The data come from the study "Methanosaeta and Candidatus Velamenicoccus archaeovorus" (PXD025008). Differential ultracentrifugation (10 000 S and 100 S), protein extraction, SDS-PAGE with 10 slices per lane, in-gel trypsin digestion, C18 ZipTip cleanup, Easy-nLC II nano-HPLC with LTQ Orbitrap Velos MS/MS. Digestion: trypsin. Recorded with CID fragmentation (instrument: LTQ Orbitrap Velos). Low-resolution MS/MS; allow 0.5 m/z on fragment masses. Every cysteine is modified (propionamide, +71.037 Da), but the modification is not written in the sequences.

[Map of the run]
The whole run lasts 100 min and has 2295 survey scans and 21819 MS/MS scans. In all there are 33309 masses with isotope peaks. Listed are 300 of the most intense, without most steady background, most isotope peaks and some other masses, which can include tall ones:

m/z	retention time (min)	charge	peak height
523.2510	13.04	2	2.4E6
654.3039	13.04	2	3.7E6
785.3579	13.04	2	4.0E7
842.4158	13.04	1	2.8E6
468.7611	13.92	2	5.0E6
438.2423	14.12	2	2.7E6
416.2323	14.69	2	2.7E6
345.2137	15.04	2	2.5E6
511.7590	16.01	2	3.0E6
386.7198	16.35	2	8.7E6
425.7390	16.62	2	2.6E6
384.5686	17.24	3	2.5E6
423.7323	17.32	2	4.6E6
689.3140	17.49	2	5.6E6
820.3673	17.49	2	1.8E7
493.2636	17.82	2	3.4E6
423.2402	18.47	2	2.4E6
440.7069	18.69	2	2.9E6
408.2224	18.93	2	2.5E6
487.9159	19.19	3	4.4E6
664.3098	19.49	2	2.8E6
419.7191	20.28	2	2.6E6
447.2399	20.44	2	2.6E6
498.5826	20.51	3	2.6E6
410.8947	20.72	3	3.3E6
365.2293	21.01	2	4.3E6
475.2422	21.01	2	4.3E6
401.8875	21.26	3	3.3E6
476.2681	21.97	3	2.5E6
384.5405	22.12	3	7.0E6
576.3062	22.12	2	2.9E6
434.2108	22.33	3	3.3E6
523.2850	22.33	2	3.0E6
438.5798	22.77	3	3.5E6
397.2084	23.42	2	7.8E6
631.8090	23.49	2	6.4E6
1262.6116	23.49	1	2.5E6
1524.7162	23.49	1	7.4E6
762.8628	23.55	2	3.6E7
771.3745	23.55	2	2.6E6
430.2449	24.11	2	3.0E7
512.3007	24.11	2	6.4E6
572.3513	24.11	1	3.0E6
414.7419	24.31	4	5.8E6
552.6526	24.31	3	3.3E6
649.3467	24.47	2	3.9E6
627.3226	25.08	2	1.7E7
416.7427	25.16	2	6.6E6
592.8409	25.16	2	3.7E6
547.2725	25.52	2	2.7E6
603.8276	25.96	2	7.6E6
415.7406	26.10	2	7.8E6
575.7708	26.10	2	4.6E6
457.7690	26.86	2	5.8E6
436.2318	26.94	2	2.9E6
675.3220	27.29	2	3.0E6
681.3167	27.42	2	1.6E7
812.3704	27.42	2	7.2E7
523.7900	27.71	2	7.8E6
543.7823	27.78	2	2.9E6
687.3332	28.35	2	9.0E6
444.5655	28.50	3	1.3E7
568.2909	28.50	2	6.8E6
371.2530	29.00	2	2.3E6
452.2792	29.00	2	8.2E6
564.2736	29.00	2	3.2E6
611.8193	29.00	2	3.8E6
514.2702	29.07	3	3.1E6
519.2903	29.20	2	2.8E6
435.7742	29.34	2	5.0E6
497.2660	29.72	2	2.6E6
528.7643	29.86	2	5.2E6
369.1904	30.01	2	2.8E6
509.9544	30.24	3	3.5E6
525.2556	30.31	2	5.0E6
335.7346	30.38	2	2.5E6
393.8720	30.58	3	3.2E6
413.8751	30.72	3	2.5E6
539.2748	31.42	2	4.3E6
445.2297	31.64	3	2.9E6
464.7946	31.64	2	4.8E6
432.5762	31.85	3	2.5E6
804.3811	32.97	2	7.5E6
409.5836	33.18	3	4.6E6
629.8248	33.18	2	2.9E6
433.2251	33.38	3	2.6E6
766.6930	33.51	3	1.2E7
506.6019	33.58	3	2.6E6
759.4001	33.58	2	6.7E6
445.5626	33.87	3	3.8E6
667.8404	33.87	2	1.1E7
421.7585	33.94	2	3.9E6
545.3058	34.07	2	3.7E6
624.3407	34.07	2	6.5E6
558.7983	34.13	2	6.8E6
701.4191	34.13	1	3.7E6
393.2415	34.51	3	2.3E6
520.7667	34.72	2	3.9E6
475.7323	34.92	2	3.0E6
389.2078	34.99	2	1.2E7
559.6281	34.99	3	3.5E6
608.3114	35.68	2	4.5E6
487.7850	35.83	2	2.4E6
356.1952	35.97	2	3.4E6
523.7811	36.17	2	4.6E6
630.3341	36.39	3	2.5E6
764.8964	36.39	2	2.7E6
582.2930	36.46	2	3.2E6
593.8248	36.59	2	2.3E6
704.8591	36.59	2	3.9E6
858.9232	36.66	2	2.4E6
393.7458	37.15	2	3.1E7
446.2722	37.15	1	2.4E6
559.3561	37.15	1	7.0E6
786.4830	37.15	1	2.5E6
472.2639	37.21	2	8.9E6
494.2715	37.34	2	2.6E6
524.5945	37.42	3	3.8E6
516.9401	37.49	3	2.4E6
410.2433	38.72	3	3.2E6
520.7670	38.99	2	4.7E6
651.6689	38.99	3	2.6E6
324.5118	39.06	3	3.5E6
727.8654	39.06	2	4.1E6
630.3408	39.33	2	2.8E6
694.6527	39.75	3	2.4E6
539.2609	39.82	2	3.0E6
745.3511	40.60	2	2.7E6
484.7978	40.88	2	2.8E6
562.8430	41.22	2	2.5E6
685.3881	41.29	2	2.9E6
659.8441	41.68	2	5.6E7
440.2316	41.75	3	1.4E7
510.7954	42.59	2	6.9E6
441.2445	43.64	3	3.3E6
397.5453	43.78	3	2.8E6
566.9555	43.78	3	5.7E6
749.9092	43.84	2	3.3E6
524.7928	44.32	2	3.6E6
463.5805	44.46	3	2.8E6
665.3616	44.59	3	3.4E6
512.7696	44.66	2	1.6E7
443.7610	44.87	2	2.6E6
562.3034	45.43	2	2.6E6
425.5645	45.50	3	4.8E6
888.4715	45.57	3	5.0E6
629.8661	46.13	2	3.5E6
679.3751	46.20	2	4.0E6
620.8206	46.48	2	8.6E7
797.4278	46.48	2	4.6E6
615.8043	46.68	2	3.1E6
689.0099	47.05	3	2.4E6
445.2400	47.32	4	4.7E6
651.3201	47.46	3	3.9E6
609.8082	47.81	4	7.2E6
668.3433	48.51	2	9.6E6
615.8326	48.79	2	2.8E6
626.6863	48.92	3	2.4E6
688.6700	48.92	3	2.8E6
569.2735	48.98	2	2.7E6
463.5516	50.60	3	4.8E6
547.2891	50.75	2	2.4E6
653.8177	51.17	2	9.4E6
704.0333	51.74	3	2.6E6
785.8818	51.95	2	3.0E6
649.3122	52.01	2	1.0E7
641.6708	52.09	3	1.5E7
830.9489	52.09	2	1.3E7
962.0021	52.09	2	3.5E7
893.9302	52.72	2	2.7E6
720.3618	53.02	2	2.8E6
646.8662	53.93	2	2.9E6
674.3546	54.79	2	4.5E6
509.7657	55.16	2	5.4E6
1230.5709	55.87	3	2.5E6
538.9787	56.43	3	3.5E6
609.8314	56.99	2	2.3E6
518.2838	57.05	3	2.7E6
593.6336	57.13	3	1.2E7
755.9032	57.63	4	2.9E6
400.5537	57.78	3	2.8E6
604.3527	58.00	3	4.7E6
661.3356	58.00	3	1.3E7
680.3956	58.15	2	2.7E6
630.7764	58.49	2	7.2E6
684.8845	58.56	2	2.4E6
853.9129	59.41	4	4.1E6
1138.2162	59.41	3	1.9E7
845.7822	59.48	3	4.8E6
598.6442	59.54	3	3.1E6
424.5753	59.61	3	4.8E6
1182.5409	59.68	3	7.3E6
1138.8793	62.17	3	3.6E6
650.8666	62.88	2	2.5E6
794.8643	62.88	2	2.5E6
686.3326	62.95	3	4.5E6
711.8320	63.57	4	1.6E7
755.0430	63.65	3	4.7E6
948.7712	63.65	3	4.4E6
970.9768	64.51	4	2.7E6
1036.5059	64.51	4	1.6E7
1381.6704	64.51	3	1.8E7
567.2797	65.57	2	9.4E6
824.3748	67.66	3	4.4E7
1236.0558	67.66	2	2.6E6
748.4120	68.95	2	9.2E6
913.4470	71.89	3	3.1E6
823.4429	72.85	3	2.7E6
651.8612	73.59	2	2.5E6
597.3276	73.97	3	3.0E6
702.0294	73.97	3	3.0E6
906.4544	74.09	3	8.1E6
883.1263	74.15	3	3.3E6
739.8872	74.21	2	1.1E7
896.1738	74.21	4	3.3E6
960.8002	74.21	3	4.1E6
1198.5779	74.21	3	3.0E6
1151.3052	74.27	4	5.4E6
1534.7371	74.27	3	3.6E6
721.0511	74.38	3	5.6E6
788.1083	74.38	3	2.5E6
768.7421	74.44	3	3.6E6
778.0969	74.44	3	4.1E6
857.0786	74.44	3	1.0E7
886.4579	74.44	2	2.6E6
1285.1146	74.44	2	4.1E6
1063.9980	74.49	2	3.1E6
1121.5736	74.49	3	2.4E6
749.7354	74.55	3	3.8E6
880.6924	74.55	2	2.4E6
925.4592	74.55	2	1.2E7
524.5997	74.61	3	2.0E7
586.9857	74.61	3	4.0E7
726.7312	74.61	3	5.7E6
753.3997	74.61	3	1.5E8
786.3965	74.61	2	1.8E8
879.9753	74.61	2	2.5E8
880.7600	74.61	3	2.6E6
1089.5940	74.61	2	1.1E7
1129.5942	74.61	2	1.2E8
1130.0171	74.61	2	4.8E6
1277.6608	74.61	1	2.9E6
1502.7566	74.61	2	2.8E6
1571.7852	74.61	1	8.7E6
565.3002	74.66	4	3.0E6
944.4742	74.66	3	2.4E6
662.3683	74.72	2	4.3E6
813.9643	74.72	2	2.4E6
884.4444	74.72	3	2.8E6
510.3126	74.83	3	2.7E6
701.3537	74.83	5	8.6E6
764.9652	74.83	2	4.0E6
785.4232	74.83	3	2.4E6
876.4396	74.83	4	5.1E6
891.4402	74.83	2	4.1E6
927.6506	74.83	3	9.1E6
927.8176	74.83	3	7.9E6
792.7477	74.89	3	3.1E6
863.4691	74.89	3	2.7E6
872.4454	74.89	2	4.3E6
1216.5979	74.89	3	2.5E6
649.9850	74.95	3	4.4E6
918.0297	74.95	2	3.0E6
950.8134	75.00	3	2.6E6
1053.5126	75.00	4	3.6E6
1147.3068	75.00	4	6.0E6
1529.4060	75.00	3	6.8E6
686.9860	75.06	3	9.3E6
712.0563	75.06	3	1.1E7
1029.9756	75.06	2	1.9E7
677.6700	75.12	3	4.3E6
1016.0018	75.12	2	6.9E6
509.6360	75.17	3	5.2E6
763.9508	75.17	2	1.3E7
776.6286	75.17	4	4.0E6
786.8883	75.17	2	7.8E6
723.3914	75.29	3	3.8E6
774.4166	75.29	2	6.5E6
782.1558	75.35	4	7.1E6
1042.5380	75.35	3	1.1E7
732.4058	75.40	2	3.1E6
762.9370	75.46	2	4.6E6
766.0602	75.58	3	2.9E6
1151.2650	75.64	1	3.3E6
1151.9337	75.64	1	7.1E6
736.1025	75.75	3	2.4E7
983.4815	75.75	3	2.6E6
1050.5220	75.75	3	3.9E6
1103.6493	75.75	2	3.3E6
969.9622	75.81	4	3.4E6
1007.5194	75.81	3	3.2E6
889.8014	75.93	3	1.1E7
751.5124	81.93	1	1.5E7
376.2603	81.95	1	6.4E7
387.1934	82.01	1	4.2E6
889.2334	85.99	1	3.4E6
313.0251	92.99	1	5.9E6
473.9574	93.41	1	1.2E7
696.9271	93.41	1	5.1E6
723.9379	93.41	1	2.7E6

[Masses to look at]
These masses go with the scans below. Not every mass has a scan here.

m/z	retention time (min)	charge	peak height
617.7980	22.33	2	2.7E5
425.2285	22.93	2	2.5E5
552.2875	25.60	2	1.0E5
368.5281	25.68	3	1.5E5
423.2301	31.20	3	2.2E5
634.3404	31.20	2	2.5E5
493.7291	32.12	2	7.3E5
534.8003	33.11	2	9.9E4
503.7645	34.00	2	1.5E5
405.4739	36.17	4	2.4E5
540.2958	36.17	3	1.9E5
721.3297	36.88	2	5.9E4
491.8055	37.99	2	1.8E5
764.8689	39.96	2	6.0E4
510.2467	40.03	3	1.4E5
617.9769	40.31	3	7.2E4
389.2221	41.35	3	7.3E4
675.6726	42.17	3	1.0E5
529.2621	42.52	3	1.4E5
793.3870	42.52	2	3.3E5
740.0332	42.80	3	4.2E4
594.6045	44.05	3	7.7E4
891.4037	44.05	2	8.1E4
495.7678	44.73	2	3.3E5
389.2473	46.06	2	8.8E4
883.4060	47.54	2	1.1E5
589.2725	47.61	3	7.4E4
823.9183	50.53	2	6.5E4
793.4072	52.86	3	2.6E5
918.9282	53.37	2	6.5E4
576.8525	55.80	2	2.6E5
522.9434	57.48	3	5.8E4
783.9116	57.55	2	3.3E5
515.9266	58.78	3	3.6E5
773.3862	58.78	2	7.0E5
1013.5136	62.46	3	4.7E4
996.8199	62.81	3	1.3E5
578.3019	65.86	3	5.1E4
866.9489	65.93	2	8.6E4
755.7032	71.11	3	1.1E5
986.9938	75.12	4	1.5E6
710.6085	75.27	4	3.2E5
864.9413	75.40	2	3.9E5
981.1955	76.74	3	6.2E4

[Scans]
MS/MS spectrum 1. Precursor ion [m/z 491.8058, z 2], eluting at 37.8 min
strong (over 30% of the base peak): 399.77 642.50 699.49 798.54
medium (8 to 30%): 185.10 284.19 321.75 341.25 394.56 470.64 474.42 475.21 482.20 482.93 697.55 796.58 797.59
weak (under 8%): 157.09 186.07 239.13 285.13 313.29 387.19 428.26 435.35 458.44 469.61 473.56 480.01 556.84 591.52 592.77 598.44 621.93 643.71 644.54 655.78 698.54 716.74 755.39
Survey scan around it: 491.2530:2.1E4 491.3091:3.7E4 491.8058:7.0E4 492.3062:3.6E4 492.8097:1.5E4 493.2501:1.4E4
Peak identities: 387.19 is y3, 458.44 is y4, 642.50 is y6, 321.75 is y6²⁺, 699.49 is y7, 798.54 is y8, 399.77 is y8²⁺, 435.35 is y9²⁺, 185.10 is b2, 284.19 is b3, 341.25 is b4, 313.29 is a4, 482.93 is precursor-H2O²⁺
Candidate sequences:
* LAVGPSAVLR (99%)

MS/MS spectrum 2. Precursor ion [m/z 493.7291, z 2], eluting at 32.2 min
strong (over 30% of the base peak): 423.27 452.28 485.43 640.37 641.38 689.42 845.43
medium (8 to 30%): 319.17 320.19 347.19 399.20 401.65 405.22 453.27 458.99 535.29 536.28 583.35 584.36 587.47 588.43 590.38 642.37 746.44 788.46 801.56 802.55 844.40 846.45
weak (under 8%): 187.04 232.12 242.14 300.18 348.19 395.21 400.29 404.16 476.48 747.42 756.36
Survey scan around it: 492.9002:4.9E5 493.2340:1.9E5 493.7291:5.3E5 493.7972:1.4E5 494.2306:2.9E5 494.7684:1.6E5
Peak identities: 232.12 is y2, 395.21 is y3, 452.28 is y4, 583.35 is y5, 640.37 is y6, 844.40 is y8, 347.19 is b4, 404.16 is b5, 535.29 is b6, 319.17 is a4
Candidate sequences:
* AAGFGMGYGR (99%)

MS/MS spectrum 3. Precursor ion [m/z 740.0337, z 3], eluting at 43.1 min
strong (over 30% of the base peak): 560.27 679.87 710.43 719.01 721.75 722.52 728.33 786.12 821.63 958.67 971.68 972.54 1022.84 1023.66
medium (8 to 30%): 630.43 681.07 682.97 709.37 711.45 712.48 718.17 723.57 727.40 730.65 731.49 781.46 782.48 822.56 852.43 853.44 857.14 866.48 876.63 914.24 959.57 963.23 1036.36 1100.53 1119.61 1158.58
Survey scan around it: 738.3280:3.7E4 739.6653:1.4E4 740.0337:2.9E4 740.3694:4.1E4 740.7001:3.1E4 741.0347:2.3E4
Peak identities: 679.87 is y13²⁺, 786.12 is y15²⁺, 821.63 is y16²⁺, 857.14 is y17²⁺, 914.24 is y18²⁺, 971.68 is y19²⁺, 630.43 is y12²⁺ or y6-NH3, 727.40 is y7-NH3 or y14-H2O²⁺, 1036.36 is y20²⁺ or b20²⁺
Candidate sequences:
* FEDNAAVIVDDEGVPKGSEVK (90%)

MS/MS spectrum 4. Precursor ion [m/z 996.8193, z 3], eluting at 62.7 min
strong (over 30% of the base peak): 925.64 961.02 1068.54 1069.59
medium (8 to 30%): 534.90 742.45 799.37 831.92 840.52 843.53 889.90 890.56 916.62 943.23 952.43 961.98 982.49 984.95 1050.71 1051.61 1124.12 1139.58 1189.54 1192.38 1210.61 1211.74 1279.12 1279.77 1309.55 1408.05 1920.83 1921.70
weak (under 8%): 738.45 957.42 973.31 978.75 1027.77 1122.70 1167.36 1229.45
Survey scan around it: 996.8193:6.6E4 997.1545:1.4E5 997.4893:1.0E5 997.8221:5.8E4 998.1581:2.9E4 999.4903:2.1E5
Peak identities: 742.45 is y7, 843.53 is y8, 1068.54 is y10, 534.90 is y10²⁺, 1139.58 is y11, 1210.61 is y12, 1309.55 is y13, 799.37 is b7, 957.42 is b9, 1229.45 is b12, 840.52 is b16²⁺, 889.90 is b17²⁺, 925.64 is b18²⁺, 1920.83 is b19, 961.02 is b19²⁺, 1124.12 is b22²⁺, 1279.12 is b25²⁺, 1408.05 is b28²⁺, 1122.70 is y11-NH3, 738.45 is b14-H2O²⁺, 916.62 is b18-H2O²⁺, 952.43 is b19-H2O²⁺ or b19-NH3²⁺, 1069.59 is y10 iso1, 1211.74 is y12 iso1, 1921.70 is b19 iso1
Candidate sequences:
* SGYSFAWTGGTNTYSVVAAPQTPNVTGVR (90%)

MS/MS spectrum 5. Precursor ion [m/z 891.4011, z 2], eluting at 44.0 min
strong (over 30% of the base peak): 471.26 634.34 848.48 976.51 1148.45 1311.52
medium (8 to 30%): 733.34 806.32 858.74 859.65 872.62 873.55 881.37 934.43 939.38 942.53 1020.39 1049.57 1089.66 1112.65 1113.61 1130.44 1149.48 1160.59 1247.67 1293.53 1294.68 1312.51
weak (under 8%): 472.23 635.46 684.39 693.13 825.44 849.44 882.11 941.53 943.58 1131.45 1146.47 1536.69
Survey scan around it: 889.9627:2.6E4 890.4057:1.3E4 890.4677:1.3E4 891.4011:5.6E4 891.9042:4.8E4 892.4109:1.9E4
Peak identities: 471.26 is y5, 634.34 is y6, 733.34 is y7, 848.48 is y8, 976.51 is y9, 1089.66 is y10, 1160.59 is y11, 1247.67 is y12, 693.13 is b6, 806.32 is b7, 934.43 is b8, 1049.57 is b9, 1148.45 is b10, 1311.52 is b11, 1536.69 is b14, 1130.44 is b10-H2O, 1293.53 is b11-H2O, 472.23 is y5 iso1, 635.46 is y6 iso1, 849.44 is y8 iso1, 1149.48 is b10 iso1, 1294.68 is b11-H2O iso1, 1312.51 is b11 iso1
Candidate sequences:
* M[Oxidation]EEESALQDVYPGAAR (99%)

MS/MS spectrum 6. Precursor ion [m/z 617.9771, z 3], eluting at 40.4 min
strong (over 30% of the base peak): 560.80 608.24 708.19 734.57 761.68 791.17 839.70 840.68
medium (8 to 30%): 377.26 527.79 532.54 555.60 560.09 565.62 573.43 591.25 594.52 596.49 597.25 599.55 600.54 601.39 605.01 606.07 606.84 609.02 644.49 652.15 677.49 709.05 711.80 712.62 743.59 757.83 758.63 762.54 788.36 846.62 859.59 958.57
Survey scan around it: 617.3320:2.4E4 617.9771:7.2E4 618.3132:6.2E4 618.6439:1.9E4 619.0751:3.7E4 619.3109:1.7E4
Peak identities: 677.49 is y12²⁺, 734.57 is y13²⁺, 791.17 is y14²⁺, 527.79 is y14³⁺, 840.68 is y15²⁺, 560.80 is y15³⁺, 594.52 is y16³⁺, 839.70 is b16²⁺
Candidate sequences:
* ATVLNNELDGAHAEIER (90%)

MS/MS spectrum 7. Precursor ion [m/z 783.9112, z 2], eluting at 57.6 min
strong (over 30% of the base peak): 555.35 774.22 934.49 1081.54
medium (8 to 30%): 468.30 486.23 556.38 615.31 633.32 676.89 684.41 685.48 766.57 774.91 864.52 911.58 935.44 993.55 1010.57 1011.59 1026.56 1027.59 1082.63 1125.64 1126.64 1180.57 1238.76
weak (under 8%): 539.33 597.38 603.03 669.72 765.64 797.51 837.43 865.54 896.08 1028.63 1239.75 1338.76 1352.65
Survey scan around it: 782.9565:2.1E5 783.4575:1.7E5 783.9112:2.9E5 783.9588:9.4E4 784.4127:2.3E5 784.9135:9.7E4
Peak identities: 837.43 is y7, 934.49 is y8, 1081.54 is y9, 1180.57 is y10, 1352.65 is y12, 676.89 is y12²⁺, 486.23 is b5, 633.32 is b6, 468.30 is b5-H2O, 615.31 is b6-H2O, 774.91 is precursor-H2O²⁺, 935.44 is y8 iso1, 1082.63 is y9 iso1
Candidate sequences:
* TITAVFPGAEIYER (90%)

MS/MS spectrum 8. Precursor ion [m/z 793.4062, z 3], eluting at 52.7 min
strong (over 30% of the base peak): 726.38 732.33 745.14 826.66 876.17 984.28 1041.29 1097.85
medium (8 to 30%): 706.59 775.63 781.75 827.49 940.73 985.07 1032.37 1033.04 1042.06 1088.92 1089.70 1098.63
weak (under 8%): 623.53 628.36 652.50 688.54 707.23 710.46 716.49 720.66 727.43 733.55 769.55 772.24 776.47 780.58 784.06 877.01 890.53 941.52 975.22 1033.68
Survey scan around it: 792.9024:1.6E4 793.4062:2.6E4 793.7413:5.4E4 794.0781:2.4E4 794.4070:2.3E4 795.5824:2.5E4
Peak identities: 623.53 is y11²⁺, 716.49 is y13²⁺, 745.14 is y14²⁺, 826.66 is y15²⁺, 876.17 is y16²⁺, 940.73 is y17²⁺, 984.28 is y18²⁺, 1041.29 is y19²⁺, 1097.85 is y20²⁺, 732.33 is y20³⁺, 628.36 is b6, 890.53 is b8, 710.46 is b7-NH3
Candidate sequences:
* AIINSEVYGEGDIVKDTEAQVK (90%)

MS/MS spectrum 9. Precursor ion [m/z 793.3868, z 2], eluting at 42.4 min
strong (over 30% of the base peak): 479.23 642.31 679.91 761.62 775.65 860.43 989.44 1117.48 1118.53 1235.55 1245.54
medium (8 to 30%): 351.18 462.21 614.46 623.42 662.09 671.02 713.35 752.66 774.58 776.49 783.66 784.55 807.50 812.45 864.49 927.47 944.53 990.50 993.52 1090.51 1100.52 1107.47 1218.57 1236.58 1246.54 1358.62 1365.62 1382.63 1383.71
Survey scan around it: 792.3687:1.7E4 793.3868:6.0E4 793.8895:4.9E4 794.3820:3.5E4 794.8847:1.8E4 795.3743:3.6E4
Peak identities: 351.18 is y3, 479.23 is y4, 642.31 is y5, 713.35 is y6, 860.43 is y7, 989.44 is y8, 1117.48 is y9, 1245.54 is y10, 623.42 is y10²⁺, 1358.62 is y11, 679.91 is y11²⁺, 944.53 is b8, 1107.47 is b9, 1235.55 is b10, 1382.63 is b11, 462.21 is y4-NH3, 1100.52 is y9-NH3, 614.46 is y10-H2O²⁺, 671.02 is y11-H2O²⁺, 927.47 is b8-NH3, 1090.51 is b9-NH3, 1218.57 is b10-NH3, 1365.62 is b11-NH3, 784.55 is precursor-H2O²⁺, 990.50 is y8 iso1, 1118.53 is y9 iso1, 1236.58 is b10 iso1, 1246.54 is y10 iso1, 1383.71 is b11 iso1
Candidate sequences:
* LNLQQEM[Oxidation]AYQFGK (99%)

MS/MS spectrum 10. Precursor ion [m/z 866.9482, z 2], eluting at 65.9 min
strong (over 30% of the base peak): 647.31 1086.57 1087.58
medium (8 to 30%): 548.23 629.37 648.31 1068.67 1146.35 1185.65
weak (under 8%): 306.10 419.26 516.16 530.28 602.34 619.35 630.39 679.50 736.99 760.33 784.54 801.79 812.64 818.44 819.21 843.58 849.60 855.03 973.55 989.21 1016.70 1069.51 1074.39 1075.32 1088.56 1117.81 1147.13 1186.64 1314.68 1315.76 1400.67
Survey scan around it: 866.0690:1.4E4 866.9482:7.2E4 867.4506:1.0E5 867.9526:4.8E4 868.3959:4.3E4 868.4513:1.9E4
Peak identities: 760.33 is y6, 1086.57 is y9, 1185.65 is y10, 1314.68 is y11, 306.10 is b3, 419.26 is b4, 548.23 is b5, 973.55 is b9, 1400.67 is b13, 530.28 is b5-H2O, 629.37 is b6-H2O, 619.35 is a6, 647.31 is y5 or b6, 1068.67 is b10-H2O or y9-H2O, 630.39 is b6-H2O iso1, 1087.58 is y9 iso1, 1186.64 is y10 iso1, 1315.76 is y11 iso1
Candidate sequences:
* TGFLEVPQTIGQEWK (99%)

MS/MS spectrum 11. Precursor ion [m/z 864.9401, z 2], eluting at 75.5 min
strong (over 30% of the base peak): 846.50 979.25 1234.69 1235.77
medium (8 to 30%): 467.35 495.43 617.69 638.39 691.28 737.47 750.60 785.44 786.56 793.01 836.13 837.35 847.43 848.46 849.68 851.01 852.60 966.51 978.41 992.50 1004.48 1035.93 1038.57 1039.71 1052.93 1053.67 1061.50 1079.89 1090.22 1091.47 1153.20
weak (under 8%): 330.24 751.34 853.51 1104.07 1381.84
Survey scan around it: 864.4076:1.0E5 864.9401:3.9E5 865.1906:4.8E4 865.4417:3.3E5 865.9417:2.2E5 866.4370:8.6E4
Peak identities: 638.39 is y6, 737.47 is y7, 852.60 is y8, 1038.57 is y9, 1234.69 is y11, 1381.84 is y12, 495.43 is b4, 992.50 is b8, 1091.47 is b9, 330.24 is b3-H2O, 467.35 is a4, 691.28 is y12²⁺ or b6, 853.51 is y8 iso1, 1039.71 is y9 iso1, 1235.77 is y11 iso1
Candidate sequences:
* FSLFPVWDVSVGGYR (90%)

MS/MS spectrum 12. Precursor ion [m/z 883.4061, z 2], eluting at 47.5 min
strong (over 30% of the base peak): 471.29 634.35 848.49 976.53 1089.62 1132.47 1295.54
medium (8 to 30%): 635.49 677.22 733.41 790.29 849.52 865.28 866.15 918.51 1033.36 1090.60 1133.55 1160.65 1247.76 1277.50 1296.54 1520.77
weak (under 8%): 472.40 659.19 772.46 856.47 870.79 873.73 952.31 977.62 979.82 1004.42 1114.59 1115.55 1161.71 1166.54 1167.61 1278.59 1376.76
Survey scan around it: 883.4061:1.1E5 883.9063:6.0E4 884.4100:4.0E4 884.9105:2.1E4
Compared with scan 5, this peptide measures about 15.99 Da lighter. Shared peaks include scan 5's y5, y6, y7, y8, y9, y10, y11 and y12. Moved by the same mass: that scan's b6 to 677.22, b7 to 790.29, b8 to 918.51, b9 to 1033.36, b10 to 1132.47.
Peak identities: 471.29 is y5, 634.35 is y6, 733.41 is y7, 848.49 is y8, 976.53 is y9, 1089.62 is y10, 1160.65 is y11, 1247.76 is y12, 1376.76 is y13, 677.22 is b6, 790.29 is b7, 918.51 is b8, 1033.36 is b9, 1132.47 is b10, 1295.54 is b11, 1520.77 is b14, 659.19 is b6-H2O, 772.46 is b7-H2O, 1114.59 is b10-H2O, 1277.50 is b11-H2O, 472.40 is y5 iso1, 635.49 is y6 iso1, 849.52 is y8 iso1, 977.62 is y9 iso1, 1090.60 is y10 iso1, 1133.55 is b10 iso1, 1161.71 is y11 iso1, 1296.54 is b11 iso1
Candidate sequences:
* MEEESALQDVYPGAAR (99%)

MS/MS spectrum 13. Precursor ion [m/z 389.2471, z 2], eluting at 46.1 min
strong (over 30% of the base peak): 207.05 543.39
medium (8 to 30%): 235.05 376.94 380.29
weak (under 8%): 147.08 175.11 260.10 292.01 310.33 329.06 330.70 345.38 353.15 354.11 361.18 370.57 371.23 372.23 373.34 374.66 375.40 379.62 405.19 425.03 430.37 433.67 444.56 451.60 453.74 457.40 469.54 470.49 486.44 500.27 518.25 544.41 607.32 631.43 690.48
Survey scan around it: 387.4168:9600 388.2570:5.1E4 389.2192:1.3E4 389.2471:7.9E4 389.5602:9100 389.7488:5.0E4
Peak identities: 147.08 is y1, 260.10 is y2, 373.34 is y3, 543.39 is y5, 235.05 is b2, 292.01 is b3, 518.25 is b5, 631.43 is b6, 207.05 is a2, 380.29 is precursor-H2O²⁺, 544.41 is y5 iso1
Candidate sequences:
* SFGILIK (99%)

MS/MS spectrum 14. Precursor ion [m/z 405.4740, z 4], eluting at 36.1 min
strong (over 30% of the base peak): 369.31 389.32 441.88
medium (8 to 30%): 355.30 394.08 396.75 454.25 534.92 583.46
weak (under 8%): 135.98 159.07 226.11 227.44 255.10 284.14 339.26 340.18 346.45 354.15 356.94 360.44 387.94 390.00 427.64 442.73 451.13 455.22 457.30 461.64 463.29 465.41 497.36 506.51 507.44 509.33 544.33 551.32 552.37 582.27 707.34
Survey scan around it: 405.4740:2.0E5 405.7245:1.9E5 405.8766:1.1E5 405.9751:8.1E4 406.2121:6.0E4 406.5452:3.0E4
Peak identities: 441.88 is y7²⁺, 534.92 is y8²⁺, 583.46 is y9²⁺, 339.26 is b3, 454.25 is b4, 551.32 is b5, 369.31 is b6²⁺, 159.07 is W immonium, 455.22 is b4 iso1, 552.37 is b5 iso1
Candidate sequences:
* KPIDPWGRPYVYK (99%)

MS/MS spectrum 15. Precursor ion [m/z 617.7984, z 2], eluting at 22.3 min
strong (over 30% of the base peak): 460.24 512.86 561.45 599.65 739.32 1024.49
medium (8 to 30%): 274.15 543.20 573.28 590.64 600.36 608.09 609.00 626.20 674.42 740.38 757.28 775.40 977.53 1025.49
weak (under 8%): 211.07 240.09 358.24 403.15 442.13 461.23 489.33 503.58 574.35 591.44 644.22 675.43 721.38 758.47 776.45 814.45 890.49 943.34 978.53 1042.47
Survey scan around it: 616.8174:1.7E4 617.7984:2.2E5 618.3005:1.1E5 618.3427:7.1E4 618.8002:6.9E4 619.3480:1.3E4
Peak identities: 274.15 is y2, 403.15 is y3, 573.28 is y5, 674.42 is y6, 890.49 is y8, 977.53 is y9, 489.33 is y9²⁺, 561.45 is b5, 240.09 is b2-H2O, 543.20 is b5-H2O, 644.22 is b6-H2O, 757.28 is b7-H2O, 814.45 is b8-H2O, 943.34 is b9-H2O, 1042.47 is b10-H2O, 460.24 is y4 or b4, 775.40 is b7 or y7, 574.35 is y5 iso1, 675.43 is y6 iso1, 978.53 is y9 iso1
Candidate sequences:
* EQSDTTIGEVR (99%)

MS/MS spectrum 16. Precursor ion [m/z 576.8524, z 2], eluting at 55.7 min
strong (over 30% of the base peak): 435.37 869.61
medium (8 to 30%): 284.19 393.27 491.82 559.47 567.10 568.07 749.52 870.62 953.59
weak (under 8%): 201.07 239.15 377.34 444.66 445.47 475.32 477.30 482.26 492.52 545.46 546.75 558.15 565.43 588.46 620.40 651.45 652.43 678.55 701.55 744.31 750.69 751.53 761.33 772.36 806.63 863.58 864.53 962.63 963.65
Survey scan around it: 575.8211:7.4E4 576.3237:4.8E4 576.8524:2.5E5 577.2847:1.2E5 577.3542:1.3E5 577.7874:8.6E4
Peak identities: 475.32 is y4, 588.46 is y5, 701.55 is y6, 869.61 is y8, 435.37 is y8²⁺, 491.82 is y9²⁺, 284.19 is b3, 565.43 is b6, 678.55 is b7, 806.63 is b8, 870.62 is y8 iso1
Candidate sequences:
* GLIPAIIQEAK (99%)

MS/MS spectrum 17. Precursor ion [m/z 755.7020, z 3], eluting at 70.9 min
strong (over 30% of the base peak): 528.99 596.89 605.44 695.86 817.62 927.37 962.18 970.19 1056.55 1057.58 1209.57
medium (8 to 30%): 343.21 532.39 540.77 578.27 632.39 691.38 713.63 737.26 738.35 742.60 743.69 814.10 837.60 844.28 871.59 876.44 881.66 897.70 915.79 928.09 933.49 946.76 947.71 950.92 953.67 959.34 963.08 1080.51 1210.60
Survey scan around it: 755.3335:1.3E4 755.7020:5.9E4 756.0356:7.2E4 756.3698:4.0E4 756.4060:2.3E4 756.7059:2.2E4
Peak identities: 343.21 is y3, 1056.55 is y9, 528.99 is y9²⁺, 817.62 is y14²⁺, 632.39 is b5, 876.44 is b7, 933.49 is b8, 1080.51 is b9, 540.77 is b9²⁺, 1209.57 is b10, 605.44 is b10²⁺, 962.18 is b16²⁺, 1057.58 is y9 iso1, 1210.60 is b10 iso1
Candidate sequences:
* KEM[Oxidation]NLPFGFEPDSDWLPVK (90%)

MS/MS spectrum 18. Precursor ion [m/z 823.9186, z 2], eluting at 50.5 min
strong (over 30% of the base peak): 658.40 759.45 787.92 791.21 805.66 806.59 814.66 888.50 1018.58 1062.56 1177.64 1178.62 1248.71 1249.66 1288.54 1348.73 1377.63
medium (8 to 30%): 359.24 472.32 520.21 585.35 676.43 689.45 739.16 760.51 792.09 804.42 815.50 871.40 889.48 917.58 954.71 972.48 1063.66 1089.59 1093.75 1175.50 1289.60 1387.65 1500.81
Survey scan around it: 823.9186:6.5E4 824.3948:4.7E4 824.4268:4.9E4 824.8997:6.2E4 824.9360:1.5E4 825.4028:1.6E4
Peak identities: 359.24 is y3, 472.32 is y4, 658.40 is y6, 759.45 is y7, 888.50 is y8, 1062.56 is y9, 1177.64 is y10, 1248.71 is y11, 1377.63 is y12, 689.45 is y12²⁺, 739.16 is y13²⁺, 585.35 is b6, 1175.50 is b11, 1288.54 is b12, 1387.65 is b13, 1500.81 is b14, 871.40 is y8-NH3 or b8-NH3, 814.66 is precursor-H2O²⁺, 760.51 is y7 iso1, 889.48 is y8 iso1, 1063.66 is y9 iso1, 1178.62 is y10 iso1, 1249.66 is y11 iso1, 1289.60 is b12 iso1
Candidate sequences:
* LGVEADCETGEIVLK (99%)

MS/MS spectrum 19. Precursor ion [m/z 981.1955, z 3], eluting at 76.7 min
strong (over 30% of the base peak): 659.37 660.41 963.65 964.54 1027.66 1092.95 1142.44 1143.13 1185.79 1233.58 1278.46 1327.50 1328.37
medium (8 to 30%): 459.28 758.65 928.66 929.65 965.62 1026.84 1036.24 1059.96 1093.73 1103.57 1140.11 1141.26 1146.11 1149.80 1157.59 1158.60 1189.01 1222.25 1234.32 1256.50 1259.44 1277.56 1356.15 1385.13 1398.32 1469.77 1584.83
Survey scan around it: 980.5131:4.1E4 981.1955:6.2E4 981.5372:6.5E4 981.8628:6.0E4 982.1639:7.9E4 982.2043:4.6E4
Peak identities: 459.28 is y5, 659.37 is y7, 758.65 is y8, 928.66 is y10, 1158.60 is y12, 1157.59 is b12, 1256.50 is b13, 1036.24 is b21²⁺, 1092.95 is b22²⁺, 1142.44 is b23²⁺, 1185.79 is b24²⁺, 1277.56 is b26²⁺, 1327.50 is b27²⁺, 1356.15 is b28²⁺
Candidate sequences:
* AALGISEETDAVVLVVSEETGLVSLAVGGR (60%)

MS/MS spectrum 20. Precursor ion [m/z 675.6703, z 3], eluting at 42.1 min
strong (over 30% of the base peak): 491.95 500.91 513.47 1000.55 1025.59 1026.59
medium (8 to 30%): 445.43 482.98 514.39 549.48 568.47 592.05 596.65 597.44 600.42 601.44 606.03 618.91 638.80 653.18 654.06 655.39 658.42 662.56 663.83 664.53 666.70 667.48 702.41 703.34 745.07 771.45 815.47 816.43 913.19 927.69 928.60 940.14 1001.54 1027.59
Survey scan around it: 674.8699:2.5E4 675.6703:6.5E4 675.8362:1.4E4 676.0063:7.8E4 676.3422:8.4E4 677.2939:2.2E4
Peak identities: 702.41 is y5, 815.47 is y6, 1025.59 is y8, 513.47 is y8²⁺, 913.19 is y15²⁺, 771.45 is b7, 1000.55 is b9, 500.91 is b9²⁺, 549.48 is b10²⁺, 606.03 is b11²⁺, 662.56 is b12²⁺, 940.14 is b16²⁺, 491.95 is b9-H2O²⁺, 703.34 is y5 iso1, 816.43 is y6 iso1, 1001.54 is b9 iso1, 1026.59 is y8 iso1
Candidate sequences:
* LSAYHAQTQPLIDYYNK (90%)

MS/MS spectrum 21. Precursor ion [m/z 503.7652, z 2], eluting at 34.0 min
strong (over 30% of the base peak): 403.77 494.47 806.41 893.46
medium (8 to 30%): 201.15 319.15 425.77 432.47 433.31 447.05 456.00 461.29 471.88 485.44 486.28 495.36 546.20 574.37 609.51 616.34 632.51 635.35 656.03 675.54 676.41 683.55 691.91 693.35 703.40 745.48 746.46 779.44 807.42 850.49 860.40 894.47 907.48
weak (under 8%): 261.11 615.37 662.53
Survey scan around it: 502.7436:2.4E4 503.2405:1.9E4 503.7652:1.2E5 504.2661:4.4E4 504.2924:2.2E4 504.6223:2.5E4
Peak identities: 319.15 is y3, 546.20 is y5, 693.35 is y6, 806.41 is y7, 403.77 is y7²⁺, 893.46 is y8, 201.15 is b2, 461.29 is b4, 745.48 is b7, 860.40 is b8, 433.31 is a4, 494.47 is precursor-H2O²⁺, 746.46 is b7 iso1, 807.42 is y7 iso1, 894.47 is y8 iso1
Candidate sequences:
* ISLM[Oxidation]NIGDK (99%)

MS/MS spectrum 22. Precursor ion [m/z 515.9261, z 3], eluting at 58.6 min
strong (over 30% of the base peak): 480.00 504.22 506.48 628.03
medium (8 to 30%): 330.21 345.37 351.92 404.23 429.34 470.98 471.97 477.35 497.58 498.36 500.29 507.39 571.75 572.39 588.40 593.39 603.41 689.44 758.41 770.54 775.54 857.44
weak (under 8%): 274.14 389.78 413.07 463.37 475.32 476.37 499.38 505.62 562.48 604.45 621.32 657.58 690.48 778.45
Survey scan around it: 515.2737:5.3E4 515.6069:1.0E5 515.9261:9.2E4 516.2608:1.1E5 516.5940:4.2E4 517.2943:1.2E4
Peak identities: 404.23 is y3, 588.40 is y5, 689.44 is y6, 345.37 is y6²⁺, 274.14 is b2, 758.41 is b6, 857.44 is b7, 429.34 is b7²⁺, 480.00 is b8²⁺, 500.29 is y4-NH3, 628.03 is y11-H2O²⁺, 498.36 is b4-H2O, 470.98 is b8-H2O²⁺, 506.48 is b9-H2O²⁺, 690.48 is y6 iso1
Candidate sequences:
* SWNQELVTALNDR (90%)

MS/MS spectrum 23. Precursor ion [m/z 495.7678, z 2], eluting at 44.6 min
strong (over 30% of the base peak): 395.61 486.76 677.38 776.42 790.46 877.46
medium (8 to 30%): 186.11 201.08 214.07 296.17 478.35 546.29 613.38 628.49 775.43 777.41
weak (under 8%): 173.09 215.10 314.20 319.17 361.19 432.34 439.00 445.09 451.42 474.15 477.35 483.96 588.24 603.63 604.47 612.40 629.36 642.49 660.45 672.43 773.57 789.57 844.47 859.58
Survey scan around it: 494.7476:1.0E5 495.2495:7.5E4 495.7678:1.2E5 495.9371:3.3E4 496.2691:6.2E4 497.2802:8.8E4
Compared with scan 21, this peptide measures about 15.99 Da lighter. Shared peaks include that scan's b2, y3 and y5. Moved by the same mass, divided by the ion's charge: that scan's b8 to 844.47, y6 to 677.38, y7 to 790.46, y7²⁺ to 395.61, y8 to 877.46.
Peak identities: 319.17 is y3, 432.34 is y4, 546.29 is y5, 677.38 is y6, 790.46 is y7, 395.61 is y7²⁺, 877.46 is y8, 201.08 is b2, 314.20 is b3, 672.43 is b6, 844.47 is b8, 859.58 is y8-H2O, 296.17 is b3-H2O, 173.09 is a2, 486.76 is precursor-H2O²⁺
Candidate sequences:
* ISLMNIGDK (99%)

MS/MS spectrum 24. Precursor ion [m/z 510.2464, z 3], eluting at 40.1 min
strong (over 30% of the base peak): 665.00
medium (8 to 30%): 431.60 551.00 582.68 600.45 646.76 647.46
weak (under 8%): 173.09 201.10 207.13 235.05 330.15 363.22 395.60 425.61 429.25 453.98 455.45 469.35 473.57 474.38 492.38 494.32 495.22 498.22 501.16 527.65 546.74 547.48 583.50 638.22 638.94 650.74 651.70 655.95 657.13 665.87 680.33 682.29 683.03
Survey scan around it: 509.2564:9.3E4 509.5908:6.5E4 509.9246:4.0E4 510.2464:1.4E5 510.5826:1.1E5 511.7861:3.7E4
Peak identities: 469.35 is y8²⁺, 551.00 is y9²⁺, 600.45 is y10²⁺, 665.00 is y11²⁺, 201.10 is b2, 655.95 is y11-H2O²⁺, 173.09 is a2
Candidate sequences:
* SIEVYFGGDEKER (90%)

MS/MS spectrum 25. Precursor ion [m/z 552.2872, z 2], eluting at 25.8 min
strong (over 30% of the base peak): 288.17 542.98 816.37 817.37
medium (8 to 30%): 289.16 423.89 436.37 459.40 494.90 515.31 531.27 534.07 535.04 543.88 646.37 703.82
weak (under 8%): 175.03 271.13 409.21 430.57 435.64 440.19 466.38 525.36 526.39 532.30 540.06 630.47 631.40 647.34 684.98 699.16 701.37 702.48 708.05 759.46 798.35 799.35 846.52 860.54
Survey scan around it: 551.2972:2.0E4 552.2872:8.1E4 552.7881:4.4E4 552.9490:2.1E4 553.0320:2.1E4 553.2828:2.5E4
Peak identities: 175.03 is y1, 288.17 is y2, 531.27 is y4, 646.37 is y5, 759.46 is y6, 846.52 is y7, 423.89 is y7²⁺, 459.40 is y8²⁺, 494.90 is y9²⁺, 701.37 is b7, 816.37 is b8, 271.13 is y2-NH3, 440.19 is b5-H2O, 798.35 is b8-H2O, 542.98 is precursor-H2O²⁺, 532.30 is y4 iso1, 647.34 is y5 iso1, 817.37 is b8 iso1
Candidate sequences:
* DAASLDKDLR (99%)

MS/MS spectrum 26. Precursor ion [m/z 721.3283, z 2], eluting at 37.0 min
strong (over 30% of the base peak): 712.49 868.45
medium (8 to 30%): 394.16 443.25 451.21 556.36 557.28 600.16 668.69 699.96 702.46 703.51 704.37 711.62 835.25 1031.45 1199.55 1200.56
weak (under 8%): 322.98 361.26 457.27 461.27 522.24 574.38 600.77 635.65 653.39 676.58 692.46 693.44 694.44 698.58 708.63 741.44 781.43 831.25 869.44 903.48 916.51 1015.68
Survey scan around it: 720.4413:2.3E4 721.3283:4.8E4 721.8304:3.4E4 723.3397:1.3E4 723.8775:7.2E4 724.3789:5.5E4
Peak identities: 451.21 is y3, 522.24 is y4, 653.39 is y5, 781.43 is y6, 868.45 is y7, 1031.45 is y8, 1199.55 is y10, 600.16 is y10²⁺, 574.38 is b5, 394.16 is b4-NH3, 556.36 is b5-H2O, 557.28 is b5-NH3, 903.48 is b8-NH3, 712.49 is precursor-H2O²⁺, 869.44 is y7 iso1, 1200.56 is y10 iso1
Candidate sequences:
* QNPAYSQMAFER (99%)

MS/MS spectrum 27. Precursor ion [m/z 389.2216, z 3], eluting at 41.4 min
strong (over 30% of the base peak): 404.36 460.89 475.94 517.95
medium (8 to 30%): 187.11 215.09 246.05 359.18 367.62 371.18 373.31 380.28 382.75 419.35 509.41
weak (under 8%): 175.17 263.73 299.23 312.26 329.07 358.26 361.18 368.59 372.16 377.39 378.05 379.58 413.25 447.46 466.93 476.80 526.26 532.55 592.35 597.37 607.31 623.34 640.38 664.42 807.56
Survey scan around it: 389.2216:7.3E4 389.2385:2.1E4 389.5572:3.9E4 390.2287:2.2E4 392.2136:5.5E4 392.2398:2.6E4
Peak identities: 175.17 is y1, 312.26 is y2, 413.25 is y3, 526.26 is y4, 597.37 is y5, 299.23 is y5²⁺, 807.56 is y7, 404.36 is y7²⁺, 460.89 is y8²⁺, 517.95 is y9²⁺, 246.05 is b2, 359.18 is b3, 640.38 is b6, 377.39 is b7²⁺, 623.34 is b6-NH3
Candidate sequences:
* MNIPLALTHR (99%)

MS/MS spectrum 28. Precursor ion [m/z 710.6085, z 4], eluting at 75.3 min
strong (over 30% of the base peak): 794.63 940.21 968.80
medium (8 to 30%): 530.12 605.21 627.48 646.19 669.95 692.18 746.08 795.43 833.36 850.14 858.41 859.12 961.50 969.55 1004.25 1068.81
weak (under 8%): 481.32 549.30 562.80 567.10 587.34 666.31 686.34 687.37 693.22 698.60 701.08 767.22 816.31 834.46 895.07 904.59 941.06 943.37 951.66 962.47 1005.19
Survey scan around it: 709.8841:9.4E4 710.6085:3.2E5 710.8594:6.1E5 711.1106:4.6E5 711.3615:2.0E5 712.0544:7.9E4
Peak identities: 746.08 is y12²⁺, 794.63 is y13²⁺, 530.12 is y13³⁺, 858.41 is y14²⁺, 940.21 is y15²⁺, 968.80 is y16²⁺, 646.19 is y16³⁺, 1004.25 is y17²⁺, 669.95 is y17³⁺, 1068.81 is y18²⁺, 605.21 is b6, 833.36 is b8, 961.50 is b10, 587.34 is b6-H2O, 686.34 is b7-H2O, 943.37 is b10-H2O, 666.31 is b13-H2O²⁺, 687.37 is b7-H2O iso1, 834.46 is b8 iso1, 962.47 is b10 iso1
Candidate sequences:
* AGFDTLVEAGYQPEIAYFEVLHELK (90%)

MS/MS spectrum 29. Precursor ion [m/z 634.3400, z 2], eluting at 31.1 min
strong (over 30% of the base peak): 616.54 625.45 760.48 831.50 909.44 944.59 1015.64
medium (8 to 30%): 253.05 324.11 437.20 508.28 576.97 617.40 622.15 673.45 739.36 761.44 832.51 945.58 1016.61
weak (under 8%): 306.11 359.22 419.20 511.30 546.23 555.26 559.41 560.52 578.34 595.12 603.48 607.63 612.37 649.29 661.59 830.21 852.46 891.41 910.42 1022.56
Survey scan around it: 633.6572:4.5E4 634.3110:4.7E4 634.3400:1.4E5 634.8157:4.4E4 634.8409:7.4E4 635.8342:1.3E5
Peak identities: 359.22 is y3, 559.41 is y5, 673.45 is y6, 760.48 is y7, 831.50 is y8, 944.59 is y9, 1015.64 is y10, 576.97 is y11²⁺, 253.05 is b2, 324.11 is b3, 437.20 is b4, 508.28 is b5, 909.44 is b9, 1022.56 is b10, 306.11 is b3-H2O, 419.20 is b4-H2O, 891.41 is b9-H2O, 625.45 is precursor-H2O²⁺, 761.44 is y7 iso1, 832.51 is y8 iso1, 910.42 is b9 iso1, 945.58 is y9 iso1, 1016.61 is y10 iso1
Candidate sequences:
* DHALASNSLLAR (99%)

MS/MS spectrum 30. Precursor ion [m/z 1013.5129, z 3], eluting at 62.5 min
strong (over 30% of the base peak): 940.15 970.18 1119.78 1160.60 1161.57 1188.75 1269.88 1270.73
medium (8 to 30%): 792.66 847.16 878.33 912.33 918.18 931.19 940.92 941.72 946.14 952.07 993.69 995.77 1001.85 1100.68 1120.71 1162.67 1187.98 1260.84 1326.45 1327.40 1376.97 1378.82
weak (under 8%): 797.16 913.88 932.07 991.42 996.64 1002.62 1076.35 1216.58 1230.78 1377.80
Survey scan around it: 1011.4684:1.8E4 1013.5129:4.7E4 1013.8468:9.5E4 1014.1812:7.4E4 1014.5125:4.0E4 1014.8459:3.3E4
Peak identities: no assignments
Candidate sequences: unidentified

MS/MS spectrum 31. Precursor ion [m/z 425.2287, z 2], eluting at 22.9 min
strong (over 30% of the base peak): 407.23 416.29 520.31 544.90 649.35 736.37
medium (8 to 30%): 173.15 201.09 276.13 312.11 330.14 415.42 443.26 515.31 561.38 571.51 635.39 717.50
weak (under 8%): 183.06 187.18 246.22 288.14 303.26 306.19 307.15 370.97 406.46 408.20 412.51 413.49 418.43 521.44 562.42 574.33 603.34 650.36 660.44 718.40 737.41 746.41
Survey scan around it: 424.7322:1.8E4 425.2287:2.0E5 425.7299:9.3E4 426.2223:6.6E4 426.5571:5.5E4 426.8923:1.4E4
Peak identities: 276.13 is y2, 407.23 is y3, 520.31 is y4, 649.35 is y5, 736.37 is y6, 201.09 is b2, 330.14 is b3, 443.26 is b4, 574.33 is b5, 183.06 is b2-H2O, 312.11 is b3-H2O, 173.15 is a2, 416.29 is precursor-H2O²⁺, 408.20 is y3 iso1, 521.44 is y4 iso1, 650.36 is y5 iso1, 737.41 is y6 iso1
Candidate sequences:
* ISEIMTR (99%)

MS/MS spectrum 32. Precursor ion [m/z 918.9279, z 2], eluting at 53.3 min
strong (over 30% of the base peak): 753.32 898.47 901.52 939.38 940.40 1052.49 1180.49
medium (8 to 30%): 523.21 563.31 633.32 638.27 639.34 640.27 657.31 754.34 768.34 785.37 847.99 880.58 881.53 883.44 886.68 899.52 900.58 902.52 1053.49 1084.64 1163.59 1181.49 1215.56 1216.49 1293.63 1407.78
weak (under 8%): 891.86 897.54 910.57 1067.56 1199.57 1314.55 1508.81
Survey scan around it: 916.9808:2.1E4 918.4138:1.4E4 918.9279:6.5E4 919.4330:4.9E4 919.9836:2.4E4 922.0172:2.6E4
Peak identities: 523.21 is y4, 638.27 is y5, 753.32 is y6, 939.38 is y7, 1052.49 is y8, 1180.49 is y9, 1293.63 is y10, 1407.78 is y11, 1508.81 is y12, 847.99 is y14²⁺, 883.44 is y15²⁺, 657.31 is b7, 785.37 is b8, 898.47 is b9, 1084.64 is b10, 1199.57 is b11, 1314.55 is b12, 1163.59 is y9-NH3, 640.27 is b7-NH3, 768.34 is b8-NH3, 881.53 is b9-NH3, 1067.56 is b10-NH3, 754.34 is y6 iso1, 899.52 is b9 iso1, 940.40 is y7 iso1, 1053.49 is y8 iso1, 1181.49 is y9 iso1
Candidate sequences:
* AAGETNLQIWDDYGQR (99%)

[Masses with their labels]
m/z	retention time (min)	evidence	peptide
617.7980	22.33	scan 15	EQSDTTIGEVR
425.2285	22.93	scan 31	ISEIMTR
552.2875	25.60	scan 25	DAASLDKDLR
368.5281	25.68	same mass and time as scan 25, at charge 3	DAASLDKDLR
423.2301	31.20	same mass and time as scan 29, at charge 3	DHALASNSLLAR
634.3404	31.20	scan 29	DHALASNSLLAR
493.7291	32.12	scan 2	AAGFGMGYGR
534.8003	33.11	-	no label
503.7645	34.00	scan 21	ISLM[Oxidation]NIGDK
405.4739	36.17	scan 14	KPIDPWGRPYVYK
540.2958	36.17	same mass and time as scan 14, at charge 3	KPIDPWGRPYVYK
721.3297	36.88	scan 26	QNPAYSQMAFER
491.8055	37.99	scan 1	LAVGPSAVLR
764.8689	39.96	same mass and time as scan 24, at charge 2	SIEVYFGGDEKER
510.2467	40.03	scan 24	SIEVYFGGDEKER
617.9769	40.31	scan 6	ATVLNNELDGAHAEIER
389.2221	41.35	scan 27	MNIPLALTHR
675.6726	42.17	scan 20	LSAYHAQTQPLIDYYNK
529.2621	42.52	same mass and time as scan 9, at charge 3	LNLQQEM[Oxidation]AYQFGK
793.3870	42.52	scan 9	LNLQQEM[Oxidation]AYQFGK
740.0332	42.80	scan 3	FEDNAAVIVDDEGVPKGSEVK
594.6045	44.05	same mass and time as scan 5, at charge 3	M[Oxidation]EEESALQDVYPGAAR
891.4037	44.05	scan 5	M[Oxidation]EEESALQDVYPGAAR
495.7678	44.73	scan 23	ISLMNIGDK
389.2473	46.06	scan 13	SFGILIK
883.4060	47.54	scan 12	MEEESALQDVYPGAAR
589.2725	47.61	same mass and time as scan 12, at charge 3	MEEESALQDVYPGAAR
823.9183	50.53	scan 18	LGVEADCETGEIVLK
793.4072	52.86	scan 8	AIINSEVYGEGDIVKDTEAQVK
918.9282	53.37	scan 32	AAGETNLQIWDDYGQR
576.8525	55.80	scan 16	GLIPAIIQEAK
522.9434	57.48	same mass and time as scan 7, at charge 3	TITAVFPGAEIYER
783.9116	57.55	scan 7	TITAVFPGAEIYER
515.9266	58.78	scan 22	SWNQELVTALNDR
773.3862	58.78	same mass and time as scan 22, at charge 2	SWNQELVTALNDR
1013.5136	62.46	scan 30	no label
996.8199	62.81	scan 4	SGYSFAWTGGTNTYSVVAAPQTPNVTGVR
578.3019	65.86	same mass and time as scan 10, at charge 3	TGFLEVPQTIGQEWK
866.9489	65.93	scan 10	TGFLEVPQTIGQEWK
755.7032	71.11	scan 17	KEM[Oxidation]NLPFGFEPDSDWLPVK
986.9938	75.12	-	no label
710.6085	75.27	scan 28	AGFDTLVEAGYQPEIAYFEVLHELK
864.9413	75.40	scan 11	FSLFPVWDVSVGGYR
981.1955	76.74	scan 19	AALGISEETDAVVLVVSEETGLVSLAVGGR (uncertain)